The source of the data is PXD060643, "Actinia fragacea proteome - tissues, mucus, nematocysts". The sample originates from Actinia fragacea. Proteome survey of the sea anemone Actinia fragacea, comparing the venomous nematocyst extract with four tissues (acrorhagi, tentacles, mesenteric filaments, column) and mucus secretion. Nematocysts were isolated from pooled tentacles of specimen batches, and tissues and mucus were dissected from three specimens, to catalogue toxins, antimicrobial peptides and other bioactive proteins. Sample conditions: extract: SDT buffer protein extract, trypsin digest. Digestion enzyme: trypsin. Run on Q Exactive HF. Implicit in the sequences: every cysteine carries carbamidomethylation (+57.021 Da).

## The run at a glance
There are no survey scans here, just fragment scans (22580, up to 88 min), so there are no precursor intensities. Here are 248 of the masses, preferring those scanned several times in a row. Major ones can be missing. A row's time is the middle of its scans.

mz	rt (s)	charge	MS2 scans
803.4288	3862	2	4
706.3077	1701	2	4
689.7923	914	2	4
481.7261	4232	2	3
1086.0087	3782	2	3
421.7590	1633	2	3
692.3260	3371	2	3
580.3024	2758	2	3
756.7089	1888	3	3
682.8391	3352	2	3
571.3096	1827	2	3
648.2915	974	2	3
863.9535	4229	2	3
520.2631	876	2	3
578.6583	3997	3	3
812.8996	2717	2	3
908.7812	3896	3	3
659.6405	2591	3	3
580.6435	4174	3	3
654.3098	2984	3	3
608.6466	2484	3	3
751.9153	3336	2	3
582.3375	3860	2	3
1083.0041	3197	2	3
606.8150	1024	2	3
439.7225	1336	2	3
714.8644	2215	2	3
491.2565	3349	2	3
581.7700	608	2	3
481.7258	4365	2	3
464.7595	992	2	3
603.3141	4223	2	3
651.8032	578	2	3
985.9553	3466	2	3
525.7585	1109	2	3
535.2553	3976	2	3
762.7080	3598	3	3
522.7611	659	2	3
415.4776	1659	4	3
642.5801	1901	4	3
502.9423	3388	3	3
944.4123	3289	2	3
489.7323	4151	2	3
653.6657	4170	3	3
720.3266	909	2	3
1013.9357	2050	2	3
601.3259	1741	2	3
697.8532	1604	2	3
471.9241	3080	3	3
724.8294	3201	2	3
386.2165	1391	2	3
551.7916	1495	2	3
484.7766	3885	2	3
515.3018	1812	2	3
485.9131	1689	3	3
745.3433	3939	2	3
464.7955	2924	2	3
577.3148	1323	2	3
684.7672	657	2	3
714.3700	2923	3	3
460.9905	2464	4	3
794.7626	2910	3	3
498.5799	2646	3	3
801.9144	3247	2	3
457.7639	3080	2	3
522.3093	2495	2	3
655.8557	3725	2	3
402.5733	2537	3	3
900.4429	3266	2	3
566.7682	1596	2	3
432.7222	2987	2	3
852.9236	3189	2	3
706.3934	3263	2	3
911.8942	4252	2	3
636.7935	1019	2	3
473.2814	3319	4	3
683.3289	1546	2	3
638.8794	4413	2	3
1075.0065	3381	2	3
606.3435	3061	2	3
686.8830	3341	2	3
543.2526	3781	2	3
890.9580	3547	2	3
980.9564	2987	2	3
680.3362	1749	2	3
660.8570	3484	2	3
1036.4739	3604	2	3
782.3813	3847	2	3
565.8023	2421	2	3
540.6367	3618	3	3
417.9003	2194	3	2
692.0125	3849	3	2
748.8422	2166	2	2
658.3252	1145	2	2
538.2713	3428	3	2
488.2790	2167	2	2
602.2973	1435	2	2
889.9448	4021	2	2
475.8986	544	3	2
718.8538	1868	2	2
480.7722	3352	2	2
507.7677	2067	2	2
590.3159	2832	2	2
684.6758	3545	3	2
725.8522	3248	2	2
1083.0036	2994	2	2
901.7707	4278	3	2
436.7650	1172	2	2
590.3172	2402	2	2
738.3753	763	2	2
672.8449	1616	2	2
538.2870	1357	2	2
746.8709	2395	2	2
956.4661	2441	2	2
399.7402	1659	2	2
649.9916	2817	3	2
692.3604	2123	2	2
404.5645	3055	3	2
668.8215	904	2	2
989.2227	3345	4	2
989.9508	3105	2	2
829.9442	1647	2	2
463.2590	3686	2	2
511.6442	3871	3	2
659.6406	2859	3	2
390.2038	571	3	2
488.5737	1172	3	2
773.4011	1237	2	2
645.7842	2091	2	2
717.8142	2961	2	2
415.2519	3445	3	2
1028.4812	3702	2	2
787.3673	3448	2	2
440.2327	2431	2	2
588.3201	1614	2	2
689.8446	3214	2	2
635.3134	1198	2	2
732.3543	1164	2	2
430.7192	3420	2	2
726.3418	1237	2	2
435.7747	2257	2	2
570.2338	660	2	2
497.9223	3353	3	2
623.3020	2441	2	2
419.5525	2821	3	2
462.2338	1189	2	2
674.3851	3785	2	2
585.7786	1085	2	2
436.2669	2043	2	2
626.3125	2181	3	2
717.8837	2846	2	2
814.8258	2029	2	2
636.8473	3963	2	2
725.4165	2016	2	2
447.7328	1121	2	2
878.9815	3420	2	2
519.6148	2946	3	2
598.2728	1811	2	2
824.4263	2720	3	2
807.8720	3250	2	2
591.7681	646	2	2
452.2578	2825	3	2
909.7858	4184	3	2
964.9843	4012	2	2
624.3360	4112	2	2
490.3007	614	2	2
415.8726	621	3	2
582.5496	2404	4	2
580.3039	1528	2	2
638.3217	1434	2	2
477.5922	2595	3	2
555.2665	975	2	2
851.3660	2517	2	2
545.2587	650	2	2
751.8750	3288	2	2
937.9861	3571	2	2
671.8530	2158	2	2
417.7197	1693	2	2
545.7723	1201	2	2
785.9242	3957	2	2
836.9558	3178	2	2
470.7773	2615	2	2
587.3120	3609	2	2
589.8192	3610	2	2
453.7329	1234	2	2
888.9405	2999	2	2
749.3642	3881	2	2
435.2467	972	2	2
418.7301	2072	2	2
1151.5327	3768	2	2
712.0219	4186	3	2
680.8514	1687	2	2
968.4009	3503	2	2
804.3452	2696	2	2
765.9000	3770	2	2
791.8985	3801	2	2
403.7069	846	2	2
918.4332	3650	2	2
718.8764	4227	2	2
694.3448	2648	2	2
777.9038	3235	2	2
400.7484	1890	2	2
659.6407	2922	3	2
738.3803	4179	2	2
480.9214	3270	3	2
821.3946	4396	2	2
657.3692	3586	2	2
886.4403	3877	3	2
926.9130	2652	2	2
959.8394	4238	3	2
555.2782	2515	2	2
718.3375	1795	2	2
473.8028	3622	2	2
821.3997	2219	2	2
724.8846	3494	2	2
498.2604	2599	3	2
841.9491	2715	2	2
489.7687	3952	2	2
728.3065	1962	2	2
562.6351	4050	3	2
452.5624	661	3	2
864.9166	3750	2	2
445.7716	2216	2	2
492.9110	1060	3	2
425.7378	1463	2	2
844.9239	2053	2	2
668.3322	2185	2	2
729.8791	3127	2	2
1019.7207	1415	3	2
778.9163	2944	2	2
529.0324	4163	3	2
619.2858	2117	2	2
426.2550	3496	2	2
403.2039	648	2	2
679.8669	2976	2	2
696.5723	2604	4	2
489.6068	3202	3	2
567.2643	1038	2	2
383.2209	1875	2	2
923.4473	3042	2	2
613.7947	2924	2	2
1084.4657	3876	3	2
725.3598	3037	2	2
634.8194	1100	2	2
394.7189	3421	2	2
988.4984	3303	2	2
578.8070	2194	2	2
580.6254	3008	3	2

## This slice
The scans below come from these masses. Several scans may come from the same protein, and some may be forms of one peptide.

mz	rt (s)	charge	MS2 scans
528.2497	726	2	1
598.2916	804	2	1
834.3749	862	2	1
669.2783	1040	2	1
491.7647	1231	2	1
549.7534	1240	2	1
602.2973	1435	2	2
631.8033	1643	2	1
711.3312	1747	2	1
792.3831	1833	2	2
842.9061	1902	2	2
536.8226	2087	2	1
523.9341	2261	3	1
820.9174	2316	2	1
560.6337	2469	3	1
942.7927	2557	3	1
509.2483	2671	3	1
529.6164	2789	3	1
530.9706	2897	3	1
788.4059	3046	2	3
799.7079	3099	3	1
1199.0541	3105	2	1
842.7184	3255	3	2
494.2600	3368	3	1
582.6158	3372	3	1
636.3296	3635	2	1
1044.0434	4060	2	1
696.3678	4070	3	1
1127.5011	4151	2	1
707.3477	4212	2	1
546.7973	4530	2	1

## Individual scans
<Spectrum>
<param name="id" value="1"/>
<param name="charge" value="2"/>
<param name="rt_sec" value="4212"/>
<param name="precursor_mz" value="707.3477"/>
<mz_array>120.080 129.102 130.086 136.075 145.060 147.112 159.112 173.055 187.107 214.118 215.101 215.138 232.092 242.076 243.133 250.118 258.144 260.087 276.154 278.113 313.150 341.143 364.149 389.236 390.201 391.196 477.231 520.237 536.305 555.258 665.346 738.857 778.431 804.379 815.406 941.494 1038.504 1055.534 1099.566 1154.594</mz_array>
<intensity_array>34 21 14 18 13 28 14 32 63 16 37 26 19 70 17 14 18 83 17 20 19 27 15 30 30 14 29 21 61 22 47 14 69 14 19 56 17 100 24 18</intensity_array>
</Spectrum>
Assignments: 120.080 Imm-F; 129.102 y1-H2O; 130.086 y1-NH3; 136.075 Imm-Y; 145.060 a2; 147.112 y1; 159.112 int SV-CO; 173.055 b2; 187.107 int SV; 214.118 int VN; 215.138 int LE-CO; 232.092 a3; 242.076 b3-H2O; 243.133 int LE; 250.118 int NY-CO; 258.144 y2-H2O; 260.087 b3; 276.154 y2; 278.113 int NY; 341.143 b4-H2O; 389.236 y3; 390.201 int LEF; 391.196 int NYL; 520.237 int NYLE; 536.305 y4; 665.346 y5; 778.431 y6; 941.494 y7; 1038.504 y8-NH3; 1055.534 y8; 1154.594 y9
Ranked matches:
1. DGSVNYLEFLEK | confident
Protein: EF-hand calcium-binding domain-containing protein 6-like (LOC116301030, A0A6P8IGU2, Actinia tenebrosa)

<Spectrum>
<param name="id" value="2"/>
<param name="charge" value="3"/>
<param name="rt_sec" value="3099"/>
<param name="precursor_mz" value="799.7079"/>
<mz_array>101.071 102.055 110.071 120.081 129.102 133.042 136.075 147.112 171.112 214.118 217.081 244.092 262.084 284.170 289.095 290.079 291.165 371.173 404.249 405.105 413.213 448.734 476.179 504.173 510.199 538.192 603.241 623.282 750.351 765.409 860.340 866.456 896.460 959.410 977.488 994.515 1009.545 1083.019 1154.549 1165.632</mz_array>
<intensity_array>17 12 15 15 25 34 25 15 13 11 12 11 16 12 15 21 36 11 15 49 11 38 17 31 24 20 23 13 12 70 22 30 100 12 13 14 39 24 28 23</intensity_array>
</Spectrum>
Assignments: 101.071 Imm-Q; 102.055 Imm-E; 129.102 y1-H2O; 133.042 Imm-C(cam); 136.075 Imm-Y; 147.112 y1; 171.112 b2; 214.118 int GGV; 291.165 y3; 404.249 y4; 765.409 y7; 860.340 b8; 866.456 y8; 959.410 b9; 977.488 y9-NH3; 994.515 y9; 1154.549 y10
Ranked matches:
1. VADEGDCLVAGGVCQTPTYLSGK | fairly confident
Protein: Betaine--homocysteine S-methyltransferase 1-like (LOC116294619, A0A6P8HSE7, Actinia tenebrosa)

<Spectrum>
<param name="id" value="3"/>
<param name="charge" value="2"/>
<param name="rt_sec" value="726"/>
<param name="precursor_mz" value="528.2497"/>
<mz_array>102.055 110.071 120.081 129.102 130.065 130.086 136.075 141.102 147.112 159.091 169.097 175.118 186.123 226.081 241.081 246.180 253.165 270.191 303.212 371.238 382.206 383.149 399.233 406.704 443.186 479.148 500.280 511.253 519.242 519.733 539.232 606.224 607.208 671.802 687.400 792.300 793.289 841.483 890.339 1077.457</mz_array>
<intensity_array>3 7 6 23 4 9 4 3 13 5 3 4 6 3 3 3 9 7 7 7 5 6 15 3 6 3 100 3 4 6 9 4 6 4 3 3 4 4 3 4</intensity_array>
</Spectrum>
Assignments: 110.071 Imm-H; 129.102 y1-H2O; 130.086 y1-NH3; 147.112 y1; 159.091 Imm-W; 226.081 b2-H2O; 246.180 y2; 406.704 y6++; 479.148 b4-NH3; 519.242 parent-H2O++; 519.733 parent-NH3++; 606.224 b5-H2O; 607.208 b5-NH3; 792.300 b6-H2O; 793.289 b6-NH3
Ranked matches:
1. QDHDQWVK | fairly confident
Protein: a variant or close relative of Uncharacterized protein LOC116298543 (LOC116298543, A0A6P8ICS9, Actinia tenebrosa)

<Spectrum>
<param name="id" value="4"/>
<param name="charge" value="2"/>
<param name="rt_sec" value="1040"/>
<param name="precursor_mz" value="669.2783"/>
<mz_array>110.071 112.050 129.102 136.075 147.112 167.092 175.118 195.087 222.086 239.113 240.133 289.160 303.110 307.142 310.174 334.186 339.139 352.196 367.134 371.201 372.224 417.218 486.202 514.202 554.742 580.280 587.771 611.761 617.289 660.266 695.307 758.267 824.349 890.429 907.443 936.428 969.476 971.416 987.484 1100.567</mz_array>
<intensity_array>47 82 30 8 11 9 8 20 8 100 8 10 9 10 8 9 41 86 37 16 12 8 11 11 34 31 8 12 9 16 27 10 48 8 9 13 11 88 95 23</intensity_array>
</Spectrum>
Assignments: 110.071 Imm-H; 136.075 Imm-Y; 175.118 y1; 289.160 y3; 339.139 a4; 367.134 b4; 417.218 y4; 514.202 b5; 554.742 y9++; 580.280 y5; 611.761 y11++; 660.266 parent-H2O++; 695.307 y6; 758.267 b7; 824.349 y7; 971.416 y8
Ranked matches:
1. DGGHFEDYQGGR | confident
Protein: Uncharacterized protein LOC116298543 (LOC116298543, A0A6P8ICS9, Actinia tenebrosa)

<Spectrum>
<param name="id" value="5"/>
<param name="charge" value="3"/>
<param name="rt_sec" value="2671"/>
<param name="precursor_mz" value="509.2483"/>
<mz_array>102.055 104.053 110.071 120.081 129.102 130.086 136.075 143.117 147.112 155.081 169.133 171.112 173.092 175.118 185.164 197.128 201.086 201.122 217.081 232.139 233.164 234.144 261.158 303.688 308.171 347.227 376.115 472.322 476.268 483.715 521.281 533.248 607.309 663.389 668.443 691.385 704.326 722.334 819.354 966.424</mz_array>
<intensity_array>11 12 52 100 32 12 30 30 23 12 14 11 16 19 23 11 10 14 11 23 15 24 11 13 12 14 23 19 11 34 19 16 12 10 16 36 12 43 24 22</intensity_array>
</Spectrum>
Assignments: 102.055 a1; 120.081 Imm-F; 173.092 a2; 175.118 y1; 201.086 b2; 232.139 y2; 483.715 y8++; 533.248 y9++; 704.326 y6; 819.354 y7; 966.424 y8
Ranked matches:
1. EAFLVFDDNKDGR | confident
Protein: EF-hand calcium-binding domain-containing protein 6-like (LOC116301030, A0A6P8IGU2, Actinia tenebrosa)

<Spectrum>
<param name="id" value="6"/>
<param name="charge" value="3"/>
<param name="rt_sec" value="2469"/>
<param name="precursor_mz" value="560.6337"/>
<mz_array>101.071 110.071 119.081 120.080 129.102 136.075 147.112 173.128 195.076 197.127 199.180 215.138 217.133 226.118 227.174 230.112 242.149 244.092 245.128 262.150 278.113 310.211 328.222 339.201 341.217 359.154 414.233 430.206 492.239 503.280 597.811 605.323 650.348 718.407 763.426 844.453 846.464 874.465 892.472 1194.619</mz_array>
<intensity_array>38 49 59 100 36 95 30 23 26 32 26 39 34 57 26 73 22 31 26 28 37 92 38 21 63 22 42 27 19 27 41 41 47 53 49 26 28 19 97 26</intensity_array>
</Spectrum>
Assignments: 101.071 Imm-Q; 110.071 Imm-H; 120.080 Imm-F; 217.133 a2; 245.128 b2; 262.150 y2; 310.211 int LIT-H2O; 328.222 int LIT; 339.201 int PQI; 492.239 y4; 597.811 y10++; 605.323 y5; 718.407 y6; 846.464 y7; 1194.619 y10
Ranked matches:
1. FPQIPNHQLITESR | confident
Protein: Isoaspartyl peptidase/L-asparaginase-like isoform X1 (LOC116297748, A0A6P8I302, Actinia tenebrosa)

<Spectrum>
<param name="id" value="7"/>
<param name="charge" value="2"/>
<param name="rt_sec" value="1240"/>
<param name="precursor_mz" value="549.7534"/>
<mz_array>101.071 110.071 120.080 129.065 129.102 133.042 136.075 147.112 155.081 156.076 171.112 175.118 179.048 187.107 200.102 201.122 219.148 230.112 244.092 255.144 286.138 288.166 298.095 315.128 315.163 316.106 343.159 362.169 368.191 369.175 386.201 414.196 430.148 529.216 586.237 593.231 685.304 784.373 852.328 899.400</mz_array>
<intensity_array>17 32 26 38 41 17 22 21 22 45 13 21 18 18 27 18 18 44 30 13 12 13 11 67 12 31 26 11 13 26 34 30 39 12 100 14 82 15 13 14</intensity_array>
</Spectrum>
Assignments: 101.071 a2; 110.071 Imm-H; 129.065 b2; 133.042 Imm-C(cam); 156.076 y1; 200.102 b3; 244.092 int GAD; 286.138 int ADV; 298.095 y2-H2O; 315.128 b4; 316.106 y2; 343.159 y6++; 386.201 a5; 414.196 b5; 430.148 y3; 529.216 y4; 586.237 y5; 685.304 y6; 784.373 y7; 899.400 y8
Ranked matches:
1. AGADVVGVNCH | confident
Protein: Betaine--homocysteine S-methyltransferase 1-like (LOC116294619, A0A6P8HSE7, Actinia tenebrosa)

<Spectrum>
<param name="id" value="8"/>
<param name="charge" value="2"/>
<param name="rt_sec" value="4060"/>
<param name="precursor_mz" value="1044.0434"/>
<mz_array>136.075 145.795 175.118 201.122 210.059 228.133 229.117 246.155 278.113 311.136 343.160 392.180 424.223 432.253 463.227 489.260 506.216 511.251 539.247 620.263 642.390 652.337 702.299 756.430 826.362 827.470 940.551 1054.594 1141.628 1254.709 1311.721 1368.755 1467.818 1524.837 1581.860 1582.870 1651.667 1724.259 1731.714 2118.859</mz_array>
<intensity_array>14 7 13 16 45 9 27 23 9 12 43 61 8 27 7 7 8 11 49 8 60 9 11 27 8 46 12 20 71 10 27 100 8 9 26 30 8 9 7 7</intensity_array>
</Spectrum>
Assignments: 136.075 Imm-Y; 175.118 y1; 201.122 a2; 228.133 int LN; 229.117 b2; 246.155 y2; 278.113 int NY; 343.160 b3; 432.253 y4; 506.216 b4; 620.263 b6; 642.390 y6; 702.299 b7-NH3; 756.430 y7; 827.470 y8; 940.551 y9; 1054.594 y10; 1141.628 y11; 1254.709 y12; 1311.721 y13; 1368.755 y14; 1467.818 y15; 1524.837 y16; 1581.860 y17; 1582.870 y17 M+1
Ranked matches:
1. DLNYGGVGGISNIANPISVAR | confident
Protein: Isoaspartyl peptidase/L-asparaginase-like isoform X1 (LOC116297748, A0A6P8I302, Actinia tenebrosa)

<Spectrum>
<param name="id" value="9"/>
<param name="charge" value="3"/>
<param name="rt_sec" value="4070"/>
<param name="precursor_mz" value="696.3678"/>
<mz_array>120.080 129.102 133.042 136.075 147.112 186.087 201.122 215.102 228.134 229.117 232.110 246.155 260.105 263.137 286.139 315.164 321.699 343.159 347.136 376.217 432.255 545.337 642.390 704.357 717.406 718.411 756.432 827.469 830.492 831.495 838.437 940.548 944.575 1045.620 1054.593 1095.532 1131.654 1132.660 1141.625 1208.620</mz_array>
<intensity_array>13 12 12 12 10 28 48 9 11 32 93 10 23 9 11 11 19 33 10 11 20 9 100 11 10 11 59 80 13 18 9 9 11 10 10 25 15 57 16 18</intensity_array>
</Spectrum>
Same neutral mass as scan 8, at another charge and at about the same time. Recurring here: that scan's y2, y4, y6, y7, y8, y9, y10 and y11.
Assignments: 136.075 Imm-Y; 186.087 int AN; 201.122 a2; 228.134 int LN; 229.117 b2; 246.155 y2; 315.164 a3; 321.699 y6++; 343.159 b3; 432.255 y4; 545.337 y5; 642.390 y6; 756.432 y7; 827.469 y8; 940.548 y9; 1054.593 y10; 1141.625 y11
Ranked matches:
1. DLNYGGVGGISNIANPISVAR | confident
Protein: Isoaspartyl peptidase/L-asparaginase-like isoform X1 (LOC116297748, A0A6P8I302, Actinia tenebrosa)

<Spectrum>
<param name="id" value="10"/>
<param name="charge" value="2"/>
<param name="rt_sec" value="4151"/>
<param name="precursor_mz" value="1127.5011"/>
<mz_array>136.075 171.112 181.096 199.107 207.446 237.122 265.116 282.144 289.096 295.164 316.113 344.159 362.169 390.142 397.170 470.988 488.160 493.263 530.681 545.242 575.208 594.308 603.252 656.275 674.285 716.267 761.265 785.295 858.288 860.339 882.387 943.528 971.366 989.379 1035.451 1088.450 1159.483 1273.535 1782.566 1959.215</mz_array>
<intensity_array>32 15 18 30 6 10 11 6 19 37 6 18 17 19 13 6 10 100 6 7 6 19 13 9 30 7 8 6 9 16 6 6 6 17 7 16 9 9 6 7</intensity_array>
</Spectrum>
Assignments: 136.075 Imm-Y; 171.112 int VA; 181.096 int TP-H2O; 199.107 int TP; 237.122 int TY-CO; 265.116 int TY; 282.144 b3-H2O; 289.096 int CQ; 295.164 y2; 316.113 int ADE; 344.159 int PTY-H2O; 362.169 int PTY; 390.142 int CQT; 397.170 b4-H2O; 493.263 y4; 594.308 y5; 716.267 b7; 858.288 b8-H2O; 882.387 y7; 971.366 b9-H2O; 989.379 b9; 1088.450 b10; 1159.483 b11; 1273.535 b13
Ranked matches:
1. EVADEGDCLVAGGVCQTPTYL | fairly confident
Protein: Betaine--homocysteine S-methyltransferase 1-like (LOC116294619, A0A6P8HSE7, Actinia tenebrosa)

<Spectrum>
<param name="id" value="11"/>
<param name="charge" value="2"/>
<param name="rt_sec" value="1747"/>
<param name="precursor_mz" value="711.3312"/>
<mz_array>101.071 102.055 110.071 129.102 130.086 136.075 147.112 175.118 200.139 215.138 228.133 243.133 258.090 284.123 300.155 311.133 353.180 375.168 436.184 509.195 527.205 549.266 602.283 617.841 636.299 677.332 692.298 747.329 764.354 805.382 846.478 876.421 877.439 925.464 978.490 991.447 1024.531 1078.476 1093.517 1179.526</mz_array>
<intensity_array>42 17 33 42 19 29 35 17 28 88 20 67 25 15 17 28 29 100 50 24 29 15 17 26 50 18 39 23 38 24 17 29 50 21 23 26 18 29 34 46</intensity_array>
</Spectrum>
Assignments: 102.055 Imm-E; 129.102 y1-H2O; 130.086 y1-NH3; 147.112 y1; 215.138 a2; 243.133 b2; 300.155 int DAL; 692.298 y6; 805.382 y7; 876.421 y8; 991.447 y9; 1078.476 y10; 1179.526 y11
Ranked matches:
1. IETSDALNNDAMK | confident
Protein: Radial spoke head 14 homolog (LOC116292196, A0A6P8HFX7, Actinia tenebrosa)

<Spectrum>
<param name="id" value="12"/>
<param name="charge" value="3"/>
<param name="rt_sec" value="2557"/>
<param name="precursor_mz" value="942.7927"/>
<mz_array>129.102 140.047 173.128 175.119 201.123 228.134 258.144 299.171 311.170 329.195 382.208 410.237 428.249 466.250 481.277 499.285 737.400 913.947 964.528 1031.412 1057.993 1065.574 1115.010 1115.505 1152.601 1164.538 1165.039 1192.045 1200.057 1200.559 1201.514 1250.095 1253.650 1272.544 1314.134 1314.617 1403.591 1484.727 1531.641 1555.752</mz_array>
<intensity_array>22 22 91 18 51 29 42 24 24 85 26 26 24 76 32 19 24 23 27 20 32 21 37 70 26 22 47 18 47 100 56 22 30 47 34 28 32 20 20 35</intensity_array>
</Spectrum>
Assignments: 173.128 a2; 175.119 y1; 201.123 b2; 228.134 int VGA; 258.144 b3; 299.171 int GAVA; 311.170 b4-H2O; 329.195 y3; 410.237 b5-H2O; 428.249 b5; 466.250 y4; 481.277 b6-H2O; 499.285 b6; 737.400 y7; 964.528 y10; 1065.574 y11; 1115.010 y22++; 1115.505 y22++ M+1; 1152.601 y12; 1164.538 y23++; 1165.039 y23++ M+1; 1200.057 y24++; 1200.559 y24++ M+1; 1253.650 y13; 1484.727 y15; 1555.752 y16
Ranked matches:
1. TVGAVAVDCQGNVACATSTGGLTAVHPGR | confident
Protein: Isoaspartyl peptidase/L-asparaginase-like isoform X1 (LOC116297748, A0A6P8I302, Actinia tenebrosa)

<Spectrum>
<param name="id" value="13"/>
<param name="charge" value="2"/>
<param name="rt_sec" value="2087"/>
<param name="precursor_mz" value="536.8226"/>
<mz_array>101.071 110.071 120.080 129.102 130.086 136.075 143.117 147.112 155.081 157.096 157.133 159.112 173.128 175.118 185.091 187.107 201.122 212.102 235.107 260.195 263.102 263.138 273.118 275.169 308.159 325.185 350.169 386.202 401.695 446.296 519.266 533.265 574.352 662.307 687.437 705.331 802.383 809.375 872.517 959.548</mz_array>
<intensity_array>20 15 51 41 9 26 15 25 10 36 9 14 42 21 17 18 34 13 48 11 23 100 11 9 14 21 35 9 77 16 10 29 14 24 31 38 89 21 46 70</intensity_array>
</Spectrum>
Assignments: 101.071 Imm-Q; 129.102 y1-H2O; 130.086 y1-NH3; 147.112 y1; 173.128 a2; 201.122 b2; 260.195 y2; 273.118 int SGQ; 386.202 b4; 446.296 y4; 574.352 y5; 687.437 y6; 872.517 y8; 959.548 y9
Ranked matches:
1. ISGQLQSVLK | confident
Protein: EF-hand calcium-binding domain-containing protein 6-like (LOC116301030, A0A6P8IGU2, Actinia tenebrosa)

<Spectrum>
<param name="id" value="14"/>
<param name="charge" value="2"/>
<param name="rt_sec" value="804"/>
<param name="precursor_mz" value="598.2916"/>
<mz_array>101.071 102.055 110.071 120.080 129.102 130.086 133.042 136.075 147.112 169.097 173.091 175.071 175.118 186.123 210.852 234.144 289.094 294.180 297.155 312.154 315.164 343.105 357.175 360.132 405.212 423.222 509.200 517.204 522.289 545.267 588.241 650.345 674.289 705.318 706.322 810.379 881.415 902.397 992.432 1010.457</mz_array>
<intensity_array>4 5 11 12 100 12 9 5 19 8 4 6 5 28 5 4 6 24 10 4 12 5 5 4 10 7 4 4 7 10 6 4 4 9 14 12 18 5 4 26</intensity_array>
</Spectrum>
Assignments: 101.071 Imm-Q; 102.055 Imm-E; 120.080 Imm-F; 129.102 y1-H2O; 130.086 y1-NH3; 133.042 Imm-C(cam); 147.112 y1; 169.097 b2-NH3; 186.123 b2; 289.094 int CQ; 294.180 y2; 297.155 b3-H2O; 315.164 b3; 357.175 int QVE; 360.132 int ACQ; 405.212 y3-H2O; 423.222 y3; 517.204 int CQVE; 522.289 y4; 650.345 y5; 674.289 b6; 810.379 y6; 881.415 y7; 902.397 b8; 1010.457 y8
Ranked matches:
1. GKEACQVEFK | confident
Protein: Betaine--homocysteine S-methyltransferase 1-like (LOC116294619, A0A6P8HSE7, Actinia tenebrosa)

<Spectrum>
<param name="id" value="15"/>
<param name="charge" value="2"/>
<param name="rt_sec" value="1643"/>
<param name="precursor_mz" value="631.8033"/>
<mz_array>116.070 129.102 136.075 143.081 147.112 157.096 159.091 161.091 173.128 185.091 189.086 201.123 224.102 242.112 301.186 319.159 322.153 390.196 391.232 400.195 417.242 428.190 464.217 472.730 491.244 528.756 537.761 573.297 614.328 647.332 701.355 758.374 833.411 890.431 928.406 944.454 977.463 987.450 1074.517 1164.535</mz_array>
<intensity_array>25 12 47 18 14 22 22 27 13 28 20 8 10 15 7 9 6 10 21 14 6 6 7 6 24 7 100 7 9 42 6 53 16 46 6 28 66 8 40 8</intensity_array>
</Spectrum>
Assignments: 129.102 y1-H2O; 147.112 y1; 157.096 int GV; 159.091 Imm-W; 161.091 a2; 173.128 int VT-CO; 185.091 int PS; 189.086 b2; 201.123 int VT; 224.102 int PSG-H2O; 242.112 int PSG; 319.159 y3; 390.196 y4; 400.195 int GWGV; 428.190 int PSGW; 491.244 y5; 528.756 y11-H2O++; 537.761 y11++; 647.332 y7; 833.411 y8; 890.431 y9; 977.463 y10; 1074.517 y11
Ranked matches:
1. STPSGWGVTAGDK | confident
Protein: Betaine--homocysteine S-methyltransferase 1-like (LOC116294619, A0A6P8HSE7, Actinia tenebrosa)

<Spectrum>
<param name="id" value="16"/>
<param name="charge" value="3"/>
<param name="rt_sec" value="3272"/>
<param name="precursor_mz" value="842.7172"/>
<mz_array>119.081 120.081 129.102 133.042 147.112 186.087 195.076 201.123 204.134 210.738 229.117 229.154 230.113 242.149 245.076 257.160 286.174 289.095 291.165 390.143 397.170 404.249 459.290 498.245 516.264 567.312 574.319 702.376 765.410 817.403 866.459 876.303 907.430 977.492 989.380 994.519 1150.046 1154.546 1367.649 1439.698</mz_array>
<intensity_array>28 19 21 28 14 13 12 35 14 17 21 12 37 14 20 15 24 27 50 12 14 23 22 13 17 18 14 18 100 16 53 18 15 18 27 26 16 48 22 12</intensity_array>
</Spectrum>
Against scan 2, the neutral mass is about 129.03 Da heavier. The peaks in common include that scan's y1, y3, y4, y7, y8, y9 and y10. Moved by the same mass: scan 2's b8 to 989.380 (b9 here).
Assignments: 129.102 y1-H2O; 133.042 Imm-C(cam); 147.112 y1; 186.087 int AGG; 201.123 a2; 204.134 y2; 229.117 b2; 230.113 int QT; 245.076 int DE; 289.095 int CQ; 291.165 y3; 390.143 int CQT; 397.170 b4-H2O; 404.249 y4; 567.312 y5; 765.410 y7; 866.459 y8; 876.303 b8; 977.492 y9-NH3; 989.380 b9; 994.519 y9; 1154.546 y10; 1367.649 y13
Ranked matches:
1. EVADEGDCLVAGGVCQTPTYLSGK | confident
Protein: Betaine--homocysteine S-methyltransferase 1-like (LOC116294619, A0A6P8HSE7, Actinia tenebrosa)

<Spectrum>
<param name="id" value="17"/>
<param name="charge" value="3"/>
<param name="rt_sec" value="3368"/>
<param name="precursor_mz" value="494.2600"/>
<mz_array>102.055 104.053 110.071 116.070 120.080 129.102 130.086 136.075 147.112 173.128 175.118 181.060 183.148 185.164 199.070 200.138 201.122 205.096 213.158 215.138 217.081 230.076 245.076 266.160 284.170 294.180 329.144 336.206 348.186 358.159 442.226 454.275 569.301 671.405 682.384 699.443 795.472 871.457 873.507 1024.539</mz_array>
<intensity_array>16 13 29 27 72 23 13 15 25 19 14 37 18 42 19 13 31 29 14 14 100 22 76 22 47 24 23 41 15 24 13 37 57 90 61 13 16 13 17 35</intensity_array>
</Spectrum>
Assignments: none made
Ranked matches: no peptide assigned

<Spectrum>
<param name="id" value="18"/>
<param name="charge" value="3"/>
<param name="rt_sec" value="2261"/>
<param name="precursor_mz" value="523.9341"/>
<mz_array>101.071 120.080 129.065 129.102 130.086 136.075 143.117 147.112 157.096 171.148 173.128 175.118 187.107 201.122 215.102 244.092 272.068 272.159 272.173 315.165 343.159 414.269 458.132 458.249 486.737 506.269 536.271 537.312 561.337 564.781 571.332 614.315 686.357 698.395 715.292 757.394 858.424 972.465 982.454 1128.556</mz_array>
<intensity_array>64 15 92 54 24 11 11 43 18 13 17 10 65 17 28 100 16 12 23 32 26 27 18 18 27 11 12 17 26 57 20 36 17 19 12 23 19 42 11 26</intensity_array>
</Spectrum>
Assignments: 101.071 a2; 120.080 Imm-F; 129.065 b2; 129.102 y1-H2O; 130.086 y1-NH3; 147.112 y1; 157.096 int VG; 187.107 int DV-CO; 215.102 int DV; 244.092 b3; 315.165 a4; 343.159 b4; 414.269 y4; 486.737 y8++; 536.271 y9++; 561.337 y5; 564.781 y10++; 614.315 y11++; 698.395 y6; 858.424 y7; 972.465 y8; 1128.556 y10
Ranked matches:
1. GADVVGVNCHFGPIK | confident
Protein: Betaine--homocysteine S-methyltransferase 1-like (LOC116294619, A0A6P8HSE7, Actinia tenebrosa)

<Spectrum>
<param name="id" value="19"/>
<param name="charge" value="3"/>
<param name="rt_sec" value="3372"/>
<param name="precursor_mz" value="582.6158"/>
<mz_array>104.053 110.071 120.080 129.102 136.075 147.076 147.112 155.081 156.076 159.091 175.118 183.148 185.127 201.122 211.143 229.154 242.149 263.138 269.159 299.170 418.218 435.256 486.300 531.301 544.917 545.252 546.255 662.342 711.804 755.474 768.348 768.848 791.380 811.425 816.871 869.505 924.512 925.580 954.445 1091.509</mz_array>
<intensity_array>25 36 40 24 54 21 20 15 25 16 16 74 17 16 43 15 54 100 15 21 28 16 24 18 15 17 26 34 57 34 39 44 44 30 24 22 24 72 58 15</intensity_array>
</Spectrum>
Assignments: 104.053 Imm-M; 110.071 Imm-H; 136.075 Imm-Y; 159.091 Imm-W; 175.118 y1; 183.148 a2; 201.122 int LS; 211.143 b2; 418.218 y3; 531.301 y4; 544.917 y13+++; 545.252 y13+++ M+1; 546.255 y8++; 662.342 y5; 711.804 y11++; 768.348 y12++; 768.848 y12++ M+1; 791.380 y6; 816.871 y13++; 954.445 y7; 1091.509 y8
Ranked matches:
1. LPLSDEHYEMLWGR | confident
Protein: EF-hand calcium-binding domain-containing protein 6-like (LOC116301030, A0A6P8IGU2, Actinia tenebrosa)

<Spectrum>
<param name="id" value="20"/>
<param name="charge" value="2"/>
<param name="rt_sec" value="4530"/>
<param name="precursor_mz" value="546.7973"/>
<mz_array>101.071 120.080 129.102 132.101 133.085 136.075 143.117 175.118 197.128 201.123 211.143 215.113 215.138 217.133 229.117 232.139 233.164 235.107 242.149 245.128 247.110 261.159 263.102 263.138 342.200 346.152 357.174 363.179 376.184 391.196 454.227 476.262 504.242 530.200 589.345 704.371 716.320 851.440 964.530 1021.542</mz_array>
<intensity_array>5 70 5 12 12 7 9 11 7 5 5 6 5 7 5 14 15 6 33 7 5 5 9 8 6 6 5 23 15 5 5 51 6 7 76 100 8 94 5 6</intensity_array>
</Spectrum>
Assignments: 101.071 a2; 120.080 Imm-F; 175.118 y1; 201.123 int DI-CO; 215.113 y2-NH3; 217.133 int LM-CO; 229.117 int DI; 232.139 y2; 233.164 int LF-CO; 235.107 int FD-CO; 242.149 b3; 245.128 int LM; 261.159 int LF; 263.102 int FD; 342.200 int DIL; 346.152 y3-NH3; 363.179 y3; 376.184 int LFD; 476.262 y4; 504.242 b5; 589.345 y5; 704.371 y6; 851.440 y7; 964.530 y8; 1021.542 y9
Ranked matches:
1. AGLFDILMGR | confident
Protein: EF-hand calcium-binding domain-containing protein 6-like (LOC116301030, A0A6P8IGU2, Actinia tenebrosa)

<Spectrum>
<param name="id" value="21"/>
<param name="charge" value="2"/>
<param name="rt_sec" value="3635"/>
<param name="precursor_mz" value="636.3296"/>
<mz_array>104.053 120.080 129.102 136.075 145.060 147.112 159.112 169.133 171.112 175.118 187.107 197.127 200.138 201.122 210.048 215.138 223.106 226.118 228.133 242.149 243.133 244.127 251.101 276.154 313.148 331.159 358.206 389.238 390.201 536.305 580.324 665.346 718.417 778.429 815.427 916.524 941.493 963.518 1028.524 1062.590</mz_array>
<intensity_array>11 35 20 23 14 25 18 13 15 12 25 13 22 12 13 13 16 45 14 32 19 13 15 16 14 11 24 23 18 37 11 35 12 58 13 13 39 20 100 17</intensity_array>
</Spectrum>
Assignments: 120.080 Imm-F; 129.102 y1-H2O; 136.075 Imm-Y; 145.060 b2; 147.112 y1; 159.112 int SV-CO; 187.107 int SV; 215.138 int LE-CO; 223.106 int SY-CO; 226.118 b3-H2O; 243.133 int LE; 244.127 b3; 251.101 int SY; 276.154 y2; 313.148 b4-H2O; 331.159 b4; 389.238 y3; 390.201 int LEF; 536.305 y4; 665.346 y5; 778.429 y6; 941.493 y7; 1028.524 y8
Ranked matches:
1. GSVSYLEFLEK | confident
Protein: EF-hand calcium-binding domain-containing protein 6-like (LOC116301030, A0A6P8IGU2, Actinia tenebrosa)

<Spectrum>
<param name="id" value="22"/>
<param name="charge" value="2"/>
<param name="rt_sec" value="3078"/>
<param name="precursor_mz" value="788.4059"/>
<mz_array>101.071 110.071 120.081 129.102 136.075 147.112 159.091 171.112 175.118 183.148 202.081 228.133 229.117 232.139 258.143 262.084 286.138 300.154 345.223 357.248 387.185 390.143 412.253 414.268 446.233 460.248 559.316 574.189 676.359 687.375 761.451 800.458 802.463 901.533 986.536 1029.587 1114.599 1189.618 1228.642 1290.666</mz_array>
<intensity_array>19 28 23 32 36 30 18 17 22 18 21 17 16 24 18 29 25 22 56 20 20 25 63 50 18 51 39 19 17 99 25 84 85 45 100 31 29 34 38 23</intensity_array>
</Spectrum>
Assignments: 101.071 Imm-Q; 159.091 Imm-W; 175.118 y1; 232.139 y2; 286.138 int DIG; 345.223 y3; 460.248 y4; 559.316 y5; 687.375 y6; 800.458 y7; 986.536 y8; 1114.599 y9
Ranked matches:
1. TNDAGQWIQVDIGR with an M+3 precursor | leaning
2. TN(deam)DAGQWIQVDIGR with an M+2 precursor | doubtful
Deamidation and a 13C precursor both add about 1 Da.
Protein: Uncharacterized protein LOC116298543 (LOC116298543, A0A6P8ICS9, Actinia tenebrosa)

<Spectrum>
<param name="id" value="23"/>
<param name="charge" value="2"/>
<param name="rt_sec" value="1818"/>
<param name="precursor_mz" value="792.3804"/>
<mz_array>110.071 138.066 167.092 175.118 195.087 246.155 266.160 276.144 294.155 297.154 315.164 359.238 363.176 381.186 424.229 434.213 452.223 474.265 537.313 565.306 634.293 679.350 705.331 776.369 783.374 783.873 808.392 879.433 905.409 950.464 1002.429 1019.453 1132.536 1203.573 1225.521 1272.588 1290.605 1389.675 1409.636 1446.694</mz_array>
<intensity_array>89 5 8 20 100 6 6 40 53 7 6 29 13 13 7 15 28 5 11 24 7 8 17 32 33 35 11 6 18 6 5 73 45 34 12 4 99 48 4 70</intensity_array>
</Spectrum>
Assignments: 110.071 Imm-H; 167.092 a2; 175.118 y1; 195.087 b2; 246.155 y2; 266.160 a3; 276.144 b3-H2O; 294.155 b3; 315.164 int GVSA; 359.238 y3; 363.176 b4-H2O; 381.186 b4; 424.229 a5; 434.213 b5-H2O; 452.223 b5; 474.265 y4; 537.313 a6; 565.306 b6; 634.293 y5; 679.350 b7; 705.331 y6; 776.369 y7; 783.374 parent-H2O++; 783.873 parent-NH3++; 808.392 b8; 879.433 b9; 905.409 y8; 950.464 b10; 1002.429 y9-NH3; 1019.453 y9; 1132.536 y10; 1203.573 y11; 1225.521 b12; 1272.588 y12-H2O; 1290.605 y12; 1389.675 y13; 1409.636 b14; 1446.694 y14
Ranked matches:
1. HGVSAINEAACDIAR | confident
Protein: Betaine--homocysteine S-methyltransferase 1-like (LOC116294619, A0A6P8HSE7, Actinia tenebrosa)

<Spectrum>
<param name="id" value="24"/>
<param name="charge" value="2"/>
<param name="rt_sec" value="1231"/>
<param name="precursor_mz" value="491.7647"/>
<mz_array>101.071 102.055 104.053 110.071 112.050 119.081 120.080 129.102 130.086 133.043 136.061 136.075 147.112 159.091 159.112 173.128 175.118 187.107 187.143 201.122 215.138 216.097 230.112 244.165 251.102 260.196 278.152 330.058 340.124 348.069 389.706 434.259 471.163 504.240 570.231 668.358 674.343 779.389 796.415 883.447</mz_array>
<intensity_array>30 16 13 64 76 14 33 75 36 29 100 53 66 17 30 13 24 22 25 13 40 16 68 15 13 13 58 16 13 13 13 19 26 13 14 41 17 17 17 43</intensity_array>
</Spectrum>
Assignments: 101.071 Imm-Q; 120.080 Imm-F; 129.102 y1-H2O; 130.086 y1-NH3; 147.112 y1; 159.112 a2; 187.107 b2; 260.196 y2; 389.706 y7-H2O++; 434.259 y4; 668.358 y6; 779.389 y7-NH3; 796.415 y7; 883.447 y8
Ranked matches:
1. VSQSFSSIK | confident
Protein: EF-hand calcium-binding domain-containing protein 6-like (LOC116301030, A0A6P8IGU2, Actinia tenebrosa)

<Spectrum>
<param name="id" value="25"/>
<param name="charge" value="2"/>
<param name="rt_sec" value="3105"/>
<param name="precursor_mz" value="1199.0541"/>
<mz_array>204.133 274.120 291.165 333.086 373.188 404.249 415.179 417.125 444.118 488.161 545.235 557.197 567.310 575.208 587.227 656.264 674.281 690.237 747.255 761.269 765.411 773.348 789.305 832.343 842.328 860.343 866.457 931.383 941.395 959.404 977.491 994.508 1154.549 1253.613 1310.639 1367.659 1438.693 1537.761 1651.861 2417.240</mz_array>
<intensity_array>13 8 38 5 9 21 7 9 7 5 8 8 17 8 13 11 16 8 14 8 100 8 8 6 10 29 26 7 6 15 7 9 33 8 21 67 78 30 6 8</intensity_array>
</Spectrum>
The same neutral mass as scan 2, at another charge and at about the same time. Shared peaks include that scan's b8, b9, y3, y4, y7, y8, y9 and y10.
Assignments: 204.133 y2; 274.120 int CL; 291.165 y3; 333.086 int GDC; 373.188 int CLV; 404.249 y4; 415.179 b4; 417.125 int DEGD; 567.310 y5; 587.227 b6; 747.255 b7; 765.411 y7; 832.343 a8; 842.328 b8-H2O; 860.343 b8; 866.457 y8; 941.395 b9-H2O; 959.404 b9; 977.491 y9-NH3; 994.508 y9; 1154.549 y10; 1253.613 y11; 1310.639 y12; 1367.659 y13; 1438.693 y14; 1537.761 y15
Ranked matches:
1. VADEGDCLVAGGVCQTPTYLSGK | confident
Protein: Betaine--homocysteine S-methyltransferase 1-like (LOC116294619, A0A6P8HSE7, Actinia tenebrosa)

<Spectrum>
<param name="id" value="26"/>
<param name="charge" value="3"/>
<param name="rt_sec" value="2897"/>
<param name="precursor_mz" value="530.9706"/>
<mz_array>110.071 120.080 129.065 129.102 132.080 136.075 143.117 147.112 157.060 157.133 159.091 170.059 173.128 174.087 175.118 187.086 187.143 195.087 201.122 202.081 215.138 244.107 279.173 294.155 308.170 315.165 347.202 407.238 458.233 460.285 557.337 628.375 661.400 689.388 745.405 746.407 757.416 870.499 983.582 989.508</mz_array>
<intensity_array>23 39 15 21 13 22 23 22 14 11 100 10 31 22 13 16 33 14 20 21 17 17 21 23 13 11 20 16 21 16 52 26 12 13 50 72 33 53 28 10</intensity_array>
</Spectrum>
Assignments: none made
Ranked matches: unknown

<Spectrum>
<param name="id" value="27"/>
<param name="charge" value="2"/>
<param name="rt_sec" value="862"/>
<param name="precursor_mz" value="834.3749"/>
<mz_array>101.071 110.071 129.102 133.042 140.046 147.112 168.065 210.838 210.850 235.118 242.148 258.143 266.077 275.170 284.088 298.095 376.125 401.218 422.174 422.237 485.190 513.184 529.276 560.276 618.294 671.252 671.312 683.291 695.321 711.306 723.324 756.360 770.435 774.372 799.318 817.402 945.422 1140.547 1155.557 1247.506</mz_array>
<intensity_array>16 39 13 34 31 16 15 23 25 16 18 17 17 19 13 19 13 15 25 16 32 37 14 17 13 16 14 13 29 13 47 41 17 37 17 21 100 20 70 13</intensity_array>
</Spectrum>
Assignments: 101.071 Imm-Q; 110.071 Imm-H; 129.102 y1-H2O; 133.042 Imm-C(cam); 147.112 y1; 258.143 y2-NH3; 275.170 y2; 376.125 b3; 422.237 y3; 485.190 a4; 513.184 b4; 671.252 int PHCEF; 695.321 a6; 711.306 y5; 723.324 b6; 799.318 int PHCEFQ; 945.422 y7; 1155.557 y9
Ranked matches:
1. NTCHPIPHCEFQK | confident
Protein: FAD-linked oxidoreductase DDB_G0289697-like (LOC116302398, A0A6P8IKQ8, Actinia tenebrosa)

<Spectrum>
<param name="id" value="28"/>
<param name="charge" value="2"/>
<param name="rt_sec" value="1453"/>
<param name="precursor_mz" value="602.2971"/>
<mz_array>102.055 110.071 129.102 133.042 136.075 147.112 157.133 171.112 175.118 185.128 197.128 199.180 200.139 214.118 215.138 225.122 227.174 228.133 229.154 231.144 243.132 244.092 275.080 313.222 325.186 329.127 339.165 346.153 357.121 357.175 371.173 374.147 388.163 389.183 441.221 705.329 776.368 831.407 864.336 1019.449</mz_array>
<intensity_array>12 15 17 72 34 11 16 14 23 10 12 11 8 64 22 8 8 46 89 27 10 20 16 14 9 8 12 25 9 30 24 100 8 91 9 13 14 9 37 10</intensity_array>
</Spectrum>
Compared with scan 23, the neutral mass is about 380.17 Da lighter. The peaks in common include that scan's y1, y6, y7 and y9.
Assignments: 102.055 Imm-E; 133.042 Imm-C(cam); 157.133 a2; 175.118 y1; 185.128 b2; 705.329 y6; 776.368 y7; 1019.449 y9
Ranked matches:
1. AINEAACDIAR | tentative
Protein: Betaine--homocysteine S-methyltransferase 1-like (LOC116294619, A0A6P8HSE7, Actinia tenebrosa), if the peptide is right

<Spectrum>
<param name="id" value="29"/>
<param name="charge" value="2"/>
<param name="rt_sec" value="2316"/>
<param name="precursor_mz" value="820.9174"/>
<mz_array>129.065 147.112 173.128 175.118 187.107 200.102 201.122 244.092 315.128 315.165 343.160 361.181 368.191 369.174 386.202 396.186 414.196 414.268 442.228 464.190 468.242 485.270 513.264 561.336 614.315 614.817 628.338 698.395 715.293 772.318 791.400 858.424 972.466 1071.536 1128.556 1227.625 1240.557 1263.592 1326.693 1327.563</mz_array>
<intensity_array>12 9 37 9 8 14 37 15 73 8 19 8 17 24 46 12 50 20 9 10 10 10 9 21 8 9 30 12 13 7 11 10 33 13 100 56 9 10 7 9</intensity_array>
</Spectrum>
Compared with scan 18, the neutral mass is about 71.04 Da heavier. The peaks in common include that scan's y1, y4, y5, y6, y7, y8, y10 and y11++. Moved by the same mass: that scan's b2 to 200.102 (b3 here), b3 to 315.128 (b4 here), b4 to 414.196 (b5 here).
Assignments: 129.065 b2; 147.112 y1; 200.102 b3; 244.092 int GAD; 315.128 b4; 343.160 int GADV; 386.202 a5; 396.186 b5-H2O; 414.196 b5; 414.268 y4; 485.270 a6; 513.264 b6; 561.336 y5; 614.315 y11++; 614.817 y11++ M+1; 698.395 y6; 858.424 y7; 972.466 y8; 1071.536 y9; 1128.556 y10; 1227.625 y11; 1326.693 y12
Ranked matches:
1. AGADVVGVNCHFGPIK | confident
Protein: Betaine--homocysteine S-methyltransferase 1-like (LOC116294619, A0A6P8HSE7, Actinia tenebrosa)

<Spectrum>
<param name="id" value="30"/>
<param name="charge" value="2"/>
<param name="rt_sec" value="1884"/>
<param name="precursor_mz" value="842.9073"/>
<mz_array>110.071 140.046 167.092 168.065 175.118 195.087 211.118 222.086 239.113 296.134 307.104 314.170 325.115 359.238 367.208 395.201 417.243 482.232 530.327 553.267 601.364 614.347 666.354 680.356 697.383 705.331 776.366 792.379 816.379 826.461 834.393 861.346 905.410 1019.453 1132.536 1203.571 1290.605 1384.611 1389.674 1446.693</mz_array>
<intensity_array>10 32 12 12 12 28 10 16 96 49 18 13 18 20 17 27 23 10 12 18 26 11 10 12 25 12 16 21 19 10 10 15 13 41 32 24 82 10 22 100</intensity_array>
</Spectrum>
Against scan 23, the neutral mass is about 101.05 Da heavier. Shared peaks include that scan's y7, y8, y9, y10, y11, y12, y13 and y14. Shifted by that mass: scan 23's b2 to 296.134 (b3 here), b3 to 395.201 (b4 here), b4 to 482.232 (b5 here), b5 to 553.267 (b6 here), b6 to 666.354 (b7 here).
Assignments: 110.071 Imm-H; 167.092 int HG-CO; 175.118 y1; 195.087 int HG; 211.118 a2; 239.113 b2; 296.134 b3; 359.238 y3; 367.208 a4; 395.201 b4; 482.232 b5; 553.267 b6; 666.354 b7; 705.331 y6; 776.366 y7; 792.379 y15++; 834.393 parent-NH3++; 905.410 y8; 1019.453 y9; 1132.536 y10; 1203.571 y11; 1290.605 y12; 1389.674 y13; 1446.693 y14
Ranked matches:
1. THGVSAINEAACDIAR | confident
Protein: Betaine--homocysteine S-methyltransferase 1-like (LOC116294619, A0A6P8HSE7, Actinia tenebrosa)

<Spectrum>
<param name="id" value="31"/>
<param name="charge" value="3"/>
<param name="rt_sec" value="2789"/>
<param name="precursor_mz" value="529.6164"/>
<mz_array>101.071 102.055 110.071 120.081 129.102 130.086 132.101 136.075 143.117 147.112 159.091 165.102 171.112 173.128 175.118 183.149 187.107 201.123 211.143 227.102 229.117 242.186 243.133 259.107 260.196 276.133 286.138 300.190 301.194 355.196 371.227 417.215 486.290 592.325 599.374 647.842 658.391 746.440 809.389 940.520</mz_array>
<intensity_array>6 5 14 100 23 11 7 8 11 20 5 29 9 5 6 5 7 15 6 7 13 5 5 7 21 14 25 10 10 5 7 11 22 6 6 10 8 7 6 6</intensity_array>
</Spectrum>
Assignments: 101.071 Imm-Q; 102.055 Imm-E; 110.071 Imm-H; 120.081 Imm-F; 129.102 y1-H2O; 130.086 y1-NH3; 147.112 y1; 183.149 int LP-CO; 187.107 int SV; 211.143 int LP; 227.102 int PE; 242.186 y2-H2O; 243.133 int EL; 259.107 b2-NH3; 260.196 y2; 276.133 b2; 300.190 y5++; 371.227 y3-H2O; 486.290 y4; 592.325 y11++; 599.374 y5; 647.842 y12-NH3++; 746.440 y6; 940.520 y8
Ranked matches:
1. FQQGSVGHFLPELK | confident
Protein: FAD-linked oxidoreductase DDB_G0289697-like (LOC116302398, A0A6P8IKQ8, Actinia tenebrosa)

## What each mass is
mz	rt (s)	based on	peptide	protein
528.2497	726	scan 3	QDHDQWVK	a variant or close relative of Uncharacterized protein LOC116298543 (A0A6P8ICS9)
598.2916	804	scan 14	GKEACQVEFK	Betaine--homocysteine S-methyltransferase 1-like (A0A6P8HSE7)
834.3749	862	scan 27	NTCHPIPHCEFQK	FAD-linked oxidoreductase DDB_G0289697-like (A0A6P8IKQ8)
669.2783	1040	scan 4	DGGHFEDYQGGR	Uncharacterized protein LOC116298543 (A0A6P8ICS9)
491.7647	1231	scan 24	VSQSFSSIK	EF-hand calcium-binding domain-containing protein 6-like (A0A6P8IGU2)
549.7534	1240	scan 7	AGADVVGVNCH	Betaine--homocysteine S-methyltransferase 1-like (A0A6P8HSE7)
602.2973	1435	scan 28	AINEAACDIAR (uncertain)	Betaine--homocysteine S-methyltransferase 1-like (A0A6P8HSE7), if the peptide is right
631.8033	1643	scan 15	STPSGWGVTAGDK	Betaine--homocysteine S-methyltransferase 1-like (A0A6P8HSE7)
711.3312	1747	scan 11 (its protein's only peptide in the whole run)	IETSDALNNDAMK	Radial spoke head 14 homolog (A0A6P8HFX7) (rests on one peptide)
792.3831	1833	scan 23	HGVSAINEAACDIAR	Betaine--homocysteine S-methyltransferase 1-like (A0A6P8HSE7)
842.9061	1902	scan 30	THGVSAINEAACDIAR	Betaine--homocysteine S-methyltransferase 1-like (A0A6P8HSE7)
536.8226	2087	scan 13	ISGQLQSVLK	EF-hand calcium-binding domain-containing protein 6-like (A0A6P8IGU2)
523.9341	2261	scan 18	GADVVGVNCHFGPIK	Betaine--homocysteine S-methyltransferase 1-like (A0A6P8HSE7)
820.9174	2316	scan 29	AGADVVGVNCHFGPIK	Betaine--homocysteine S-methyltransferase 1-like (A0A6P8HSE7)
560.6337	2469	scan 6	FPQIPNHQLITESR	Isoaspartyl peptidase/L-asparaginase-like isoform X1 (A0A6P8I302)
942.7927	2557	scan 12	TVGAVAVDCQGNVACATSTGGLTAVHPGR	Isoaspartyl peptidase/L-asparaginase-like isoform X1 (A0A6P8I302)
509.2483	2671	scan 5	EAFLVFDDNKDGR	EF-hand calcium-binding domain-containing protein 6-like (A0A6P8IGU2)
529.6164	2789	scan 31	FQQGSVGHFLPELK	FAD-linked oxidoreductase DDB_G0289697-like (A0A6P8IKQ8)
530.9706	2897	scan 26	no label	-
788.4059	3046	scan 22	TNDAGQWIQVDIGR with an M+3 precursor (uncertain)	Uncharacterized protein LOC116298543 (A0A6P8ICS9)
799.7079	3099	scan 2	VADEGDCLVAGGVCQTPTYLSGK	Betaine--homocysteine S-methyltransferase 1-like (A0A6P8HSE7)
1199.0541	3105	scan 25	VADEGDCLVAGGVCQTPTYLSGK	Betaine--homocysteine S-methyltransferase 1-like (A0A6P8HSE7)
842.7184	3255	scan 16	EVADEGDCLVAGGVCQTPTYLSGK	Betaine--homocysteine S-methyltransferase 1-like (A0A6P8HSE7)
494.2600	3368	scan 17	no label	-
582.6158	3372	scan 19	LPLSDEHYEMLWGR	EF-hand calcium-binding domain-containing protein 6-like (A0A6P8IGU2)
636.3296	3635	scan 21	GSVSYLEFLEK	EF-hand calcium-binding domain-containing protein 6-like (A0A6P8IGU2)
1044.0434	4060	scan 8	DLNYGGVGGISNIANPISVAR	Isoaspartyl peptidase/L-asparaginase-like isoform X1 (A0A6P8I302)
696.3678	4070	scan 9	DLNYGGVGGISNIANPISVAR	Isoaspartyl peptidase/L-asparaginase-like isoform X1 (A0A6P8I302)
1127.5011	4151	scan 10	EVADEGDCLVAGGVCQTPTYL	Betaine--homocysteine S-methyltransferase 1-like (A0A6P8HSE7)
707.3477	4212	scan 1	DGSVNYLEFLEK	EF-hand calcium-binding domain-containing protein 6-like (A0A6P8IGU2)
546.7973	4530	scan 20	AGLFDILMGR	EF-hand calcium-binding domain-containing protein 6-like (A0A6P8IGU2)

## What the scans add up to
- Scans 1, 5, 13, 19, 20, 21 and 24: 7 peptides of EF-hand calcium-binding domain-containing protein 6-like (LOC116301030, A0A6P8IGU2, Actinia tenebrosa). These scans cover residues 159-170, 212-221, 381-390, 451-472, 507-517 and 594-607 of its 1568 residues.
- Scans 2, 7, 10, 14, 15, 16, 18, 23, 25, 29 and 30: 10 peptides of Betaine--homocysteine S-methyltransferase 1-like (LOC116294619, A0A6P8HSE7, Actinia tenebrosa). These scans cover residues 87-136, 202-217 and 362-374 of its 404 residues. Scan 28 may belong here too.
- Scans 3, 4 and 22: 3 peptides of Uncharacterized protein LOC116298543 (LOC116298543, A0A6P8ICS9, Actinia tenebrosa) or of its close relatives.
- Scans 6, 8, 9 and 12: 3 peptides of Isoaspartyl peptidase/L-asparaginase-like isoform X1 (LOC116297748, A0A6P8I302, Actinia tenebrosa). These scans cover residues 94-114, 139-152 and 227-255 of its 423 residues.
- Scans 27 and 31: 2 peptides of FAD-linked oxidoreductase DDB_G0289697-like (LOC116302398, A0A6P8IKQ8, Actinia tenebrosa). These scans cover residues 284-296 and 307-320 of its 444 residues.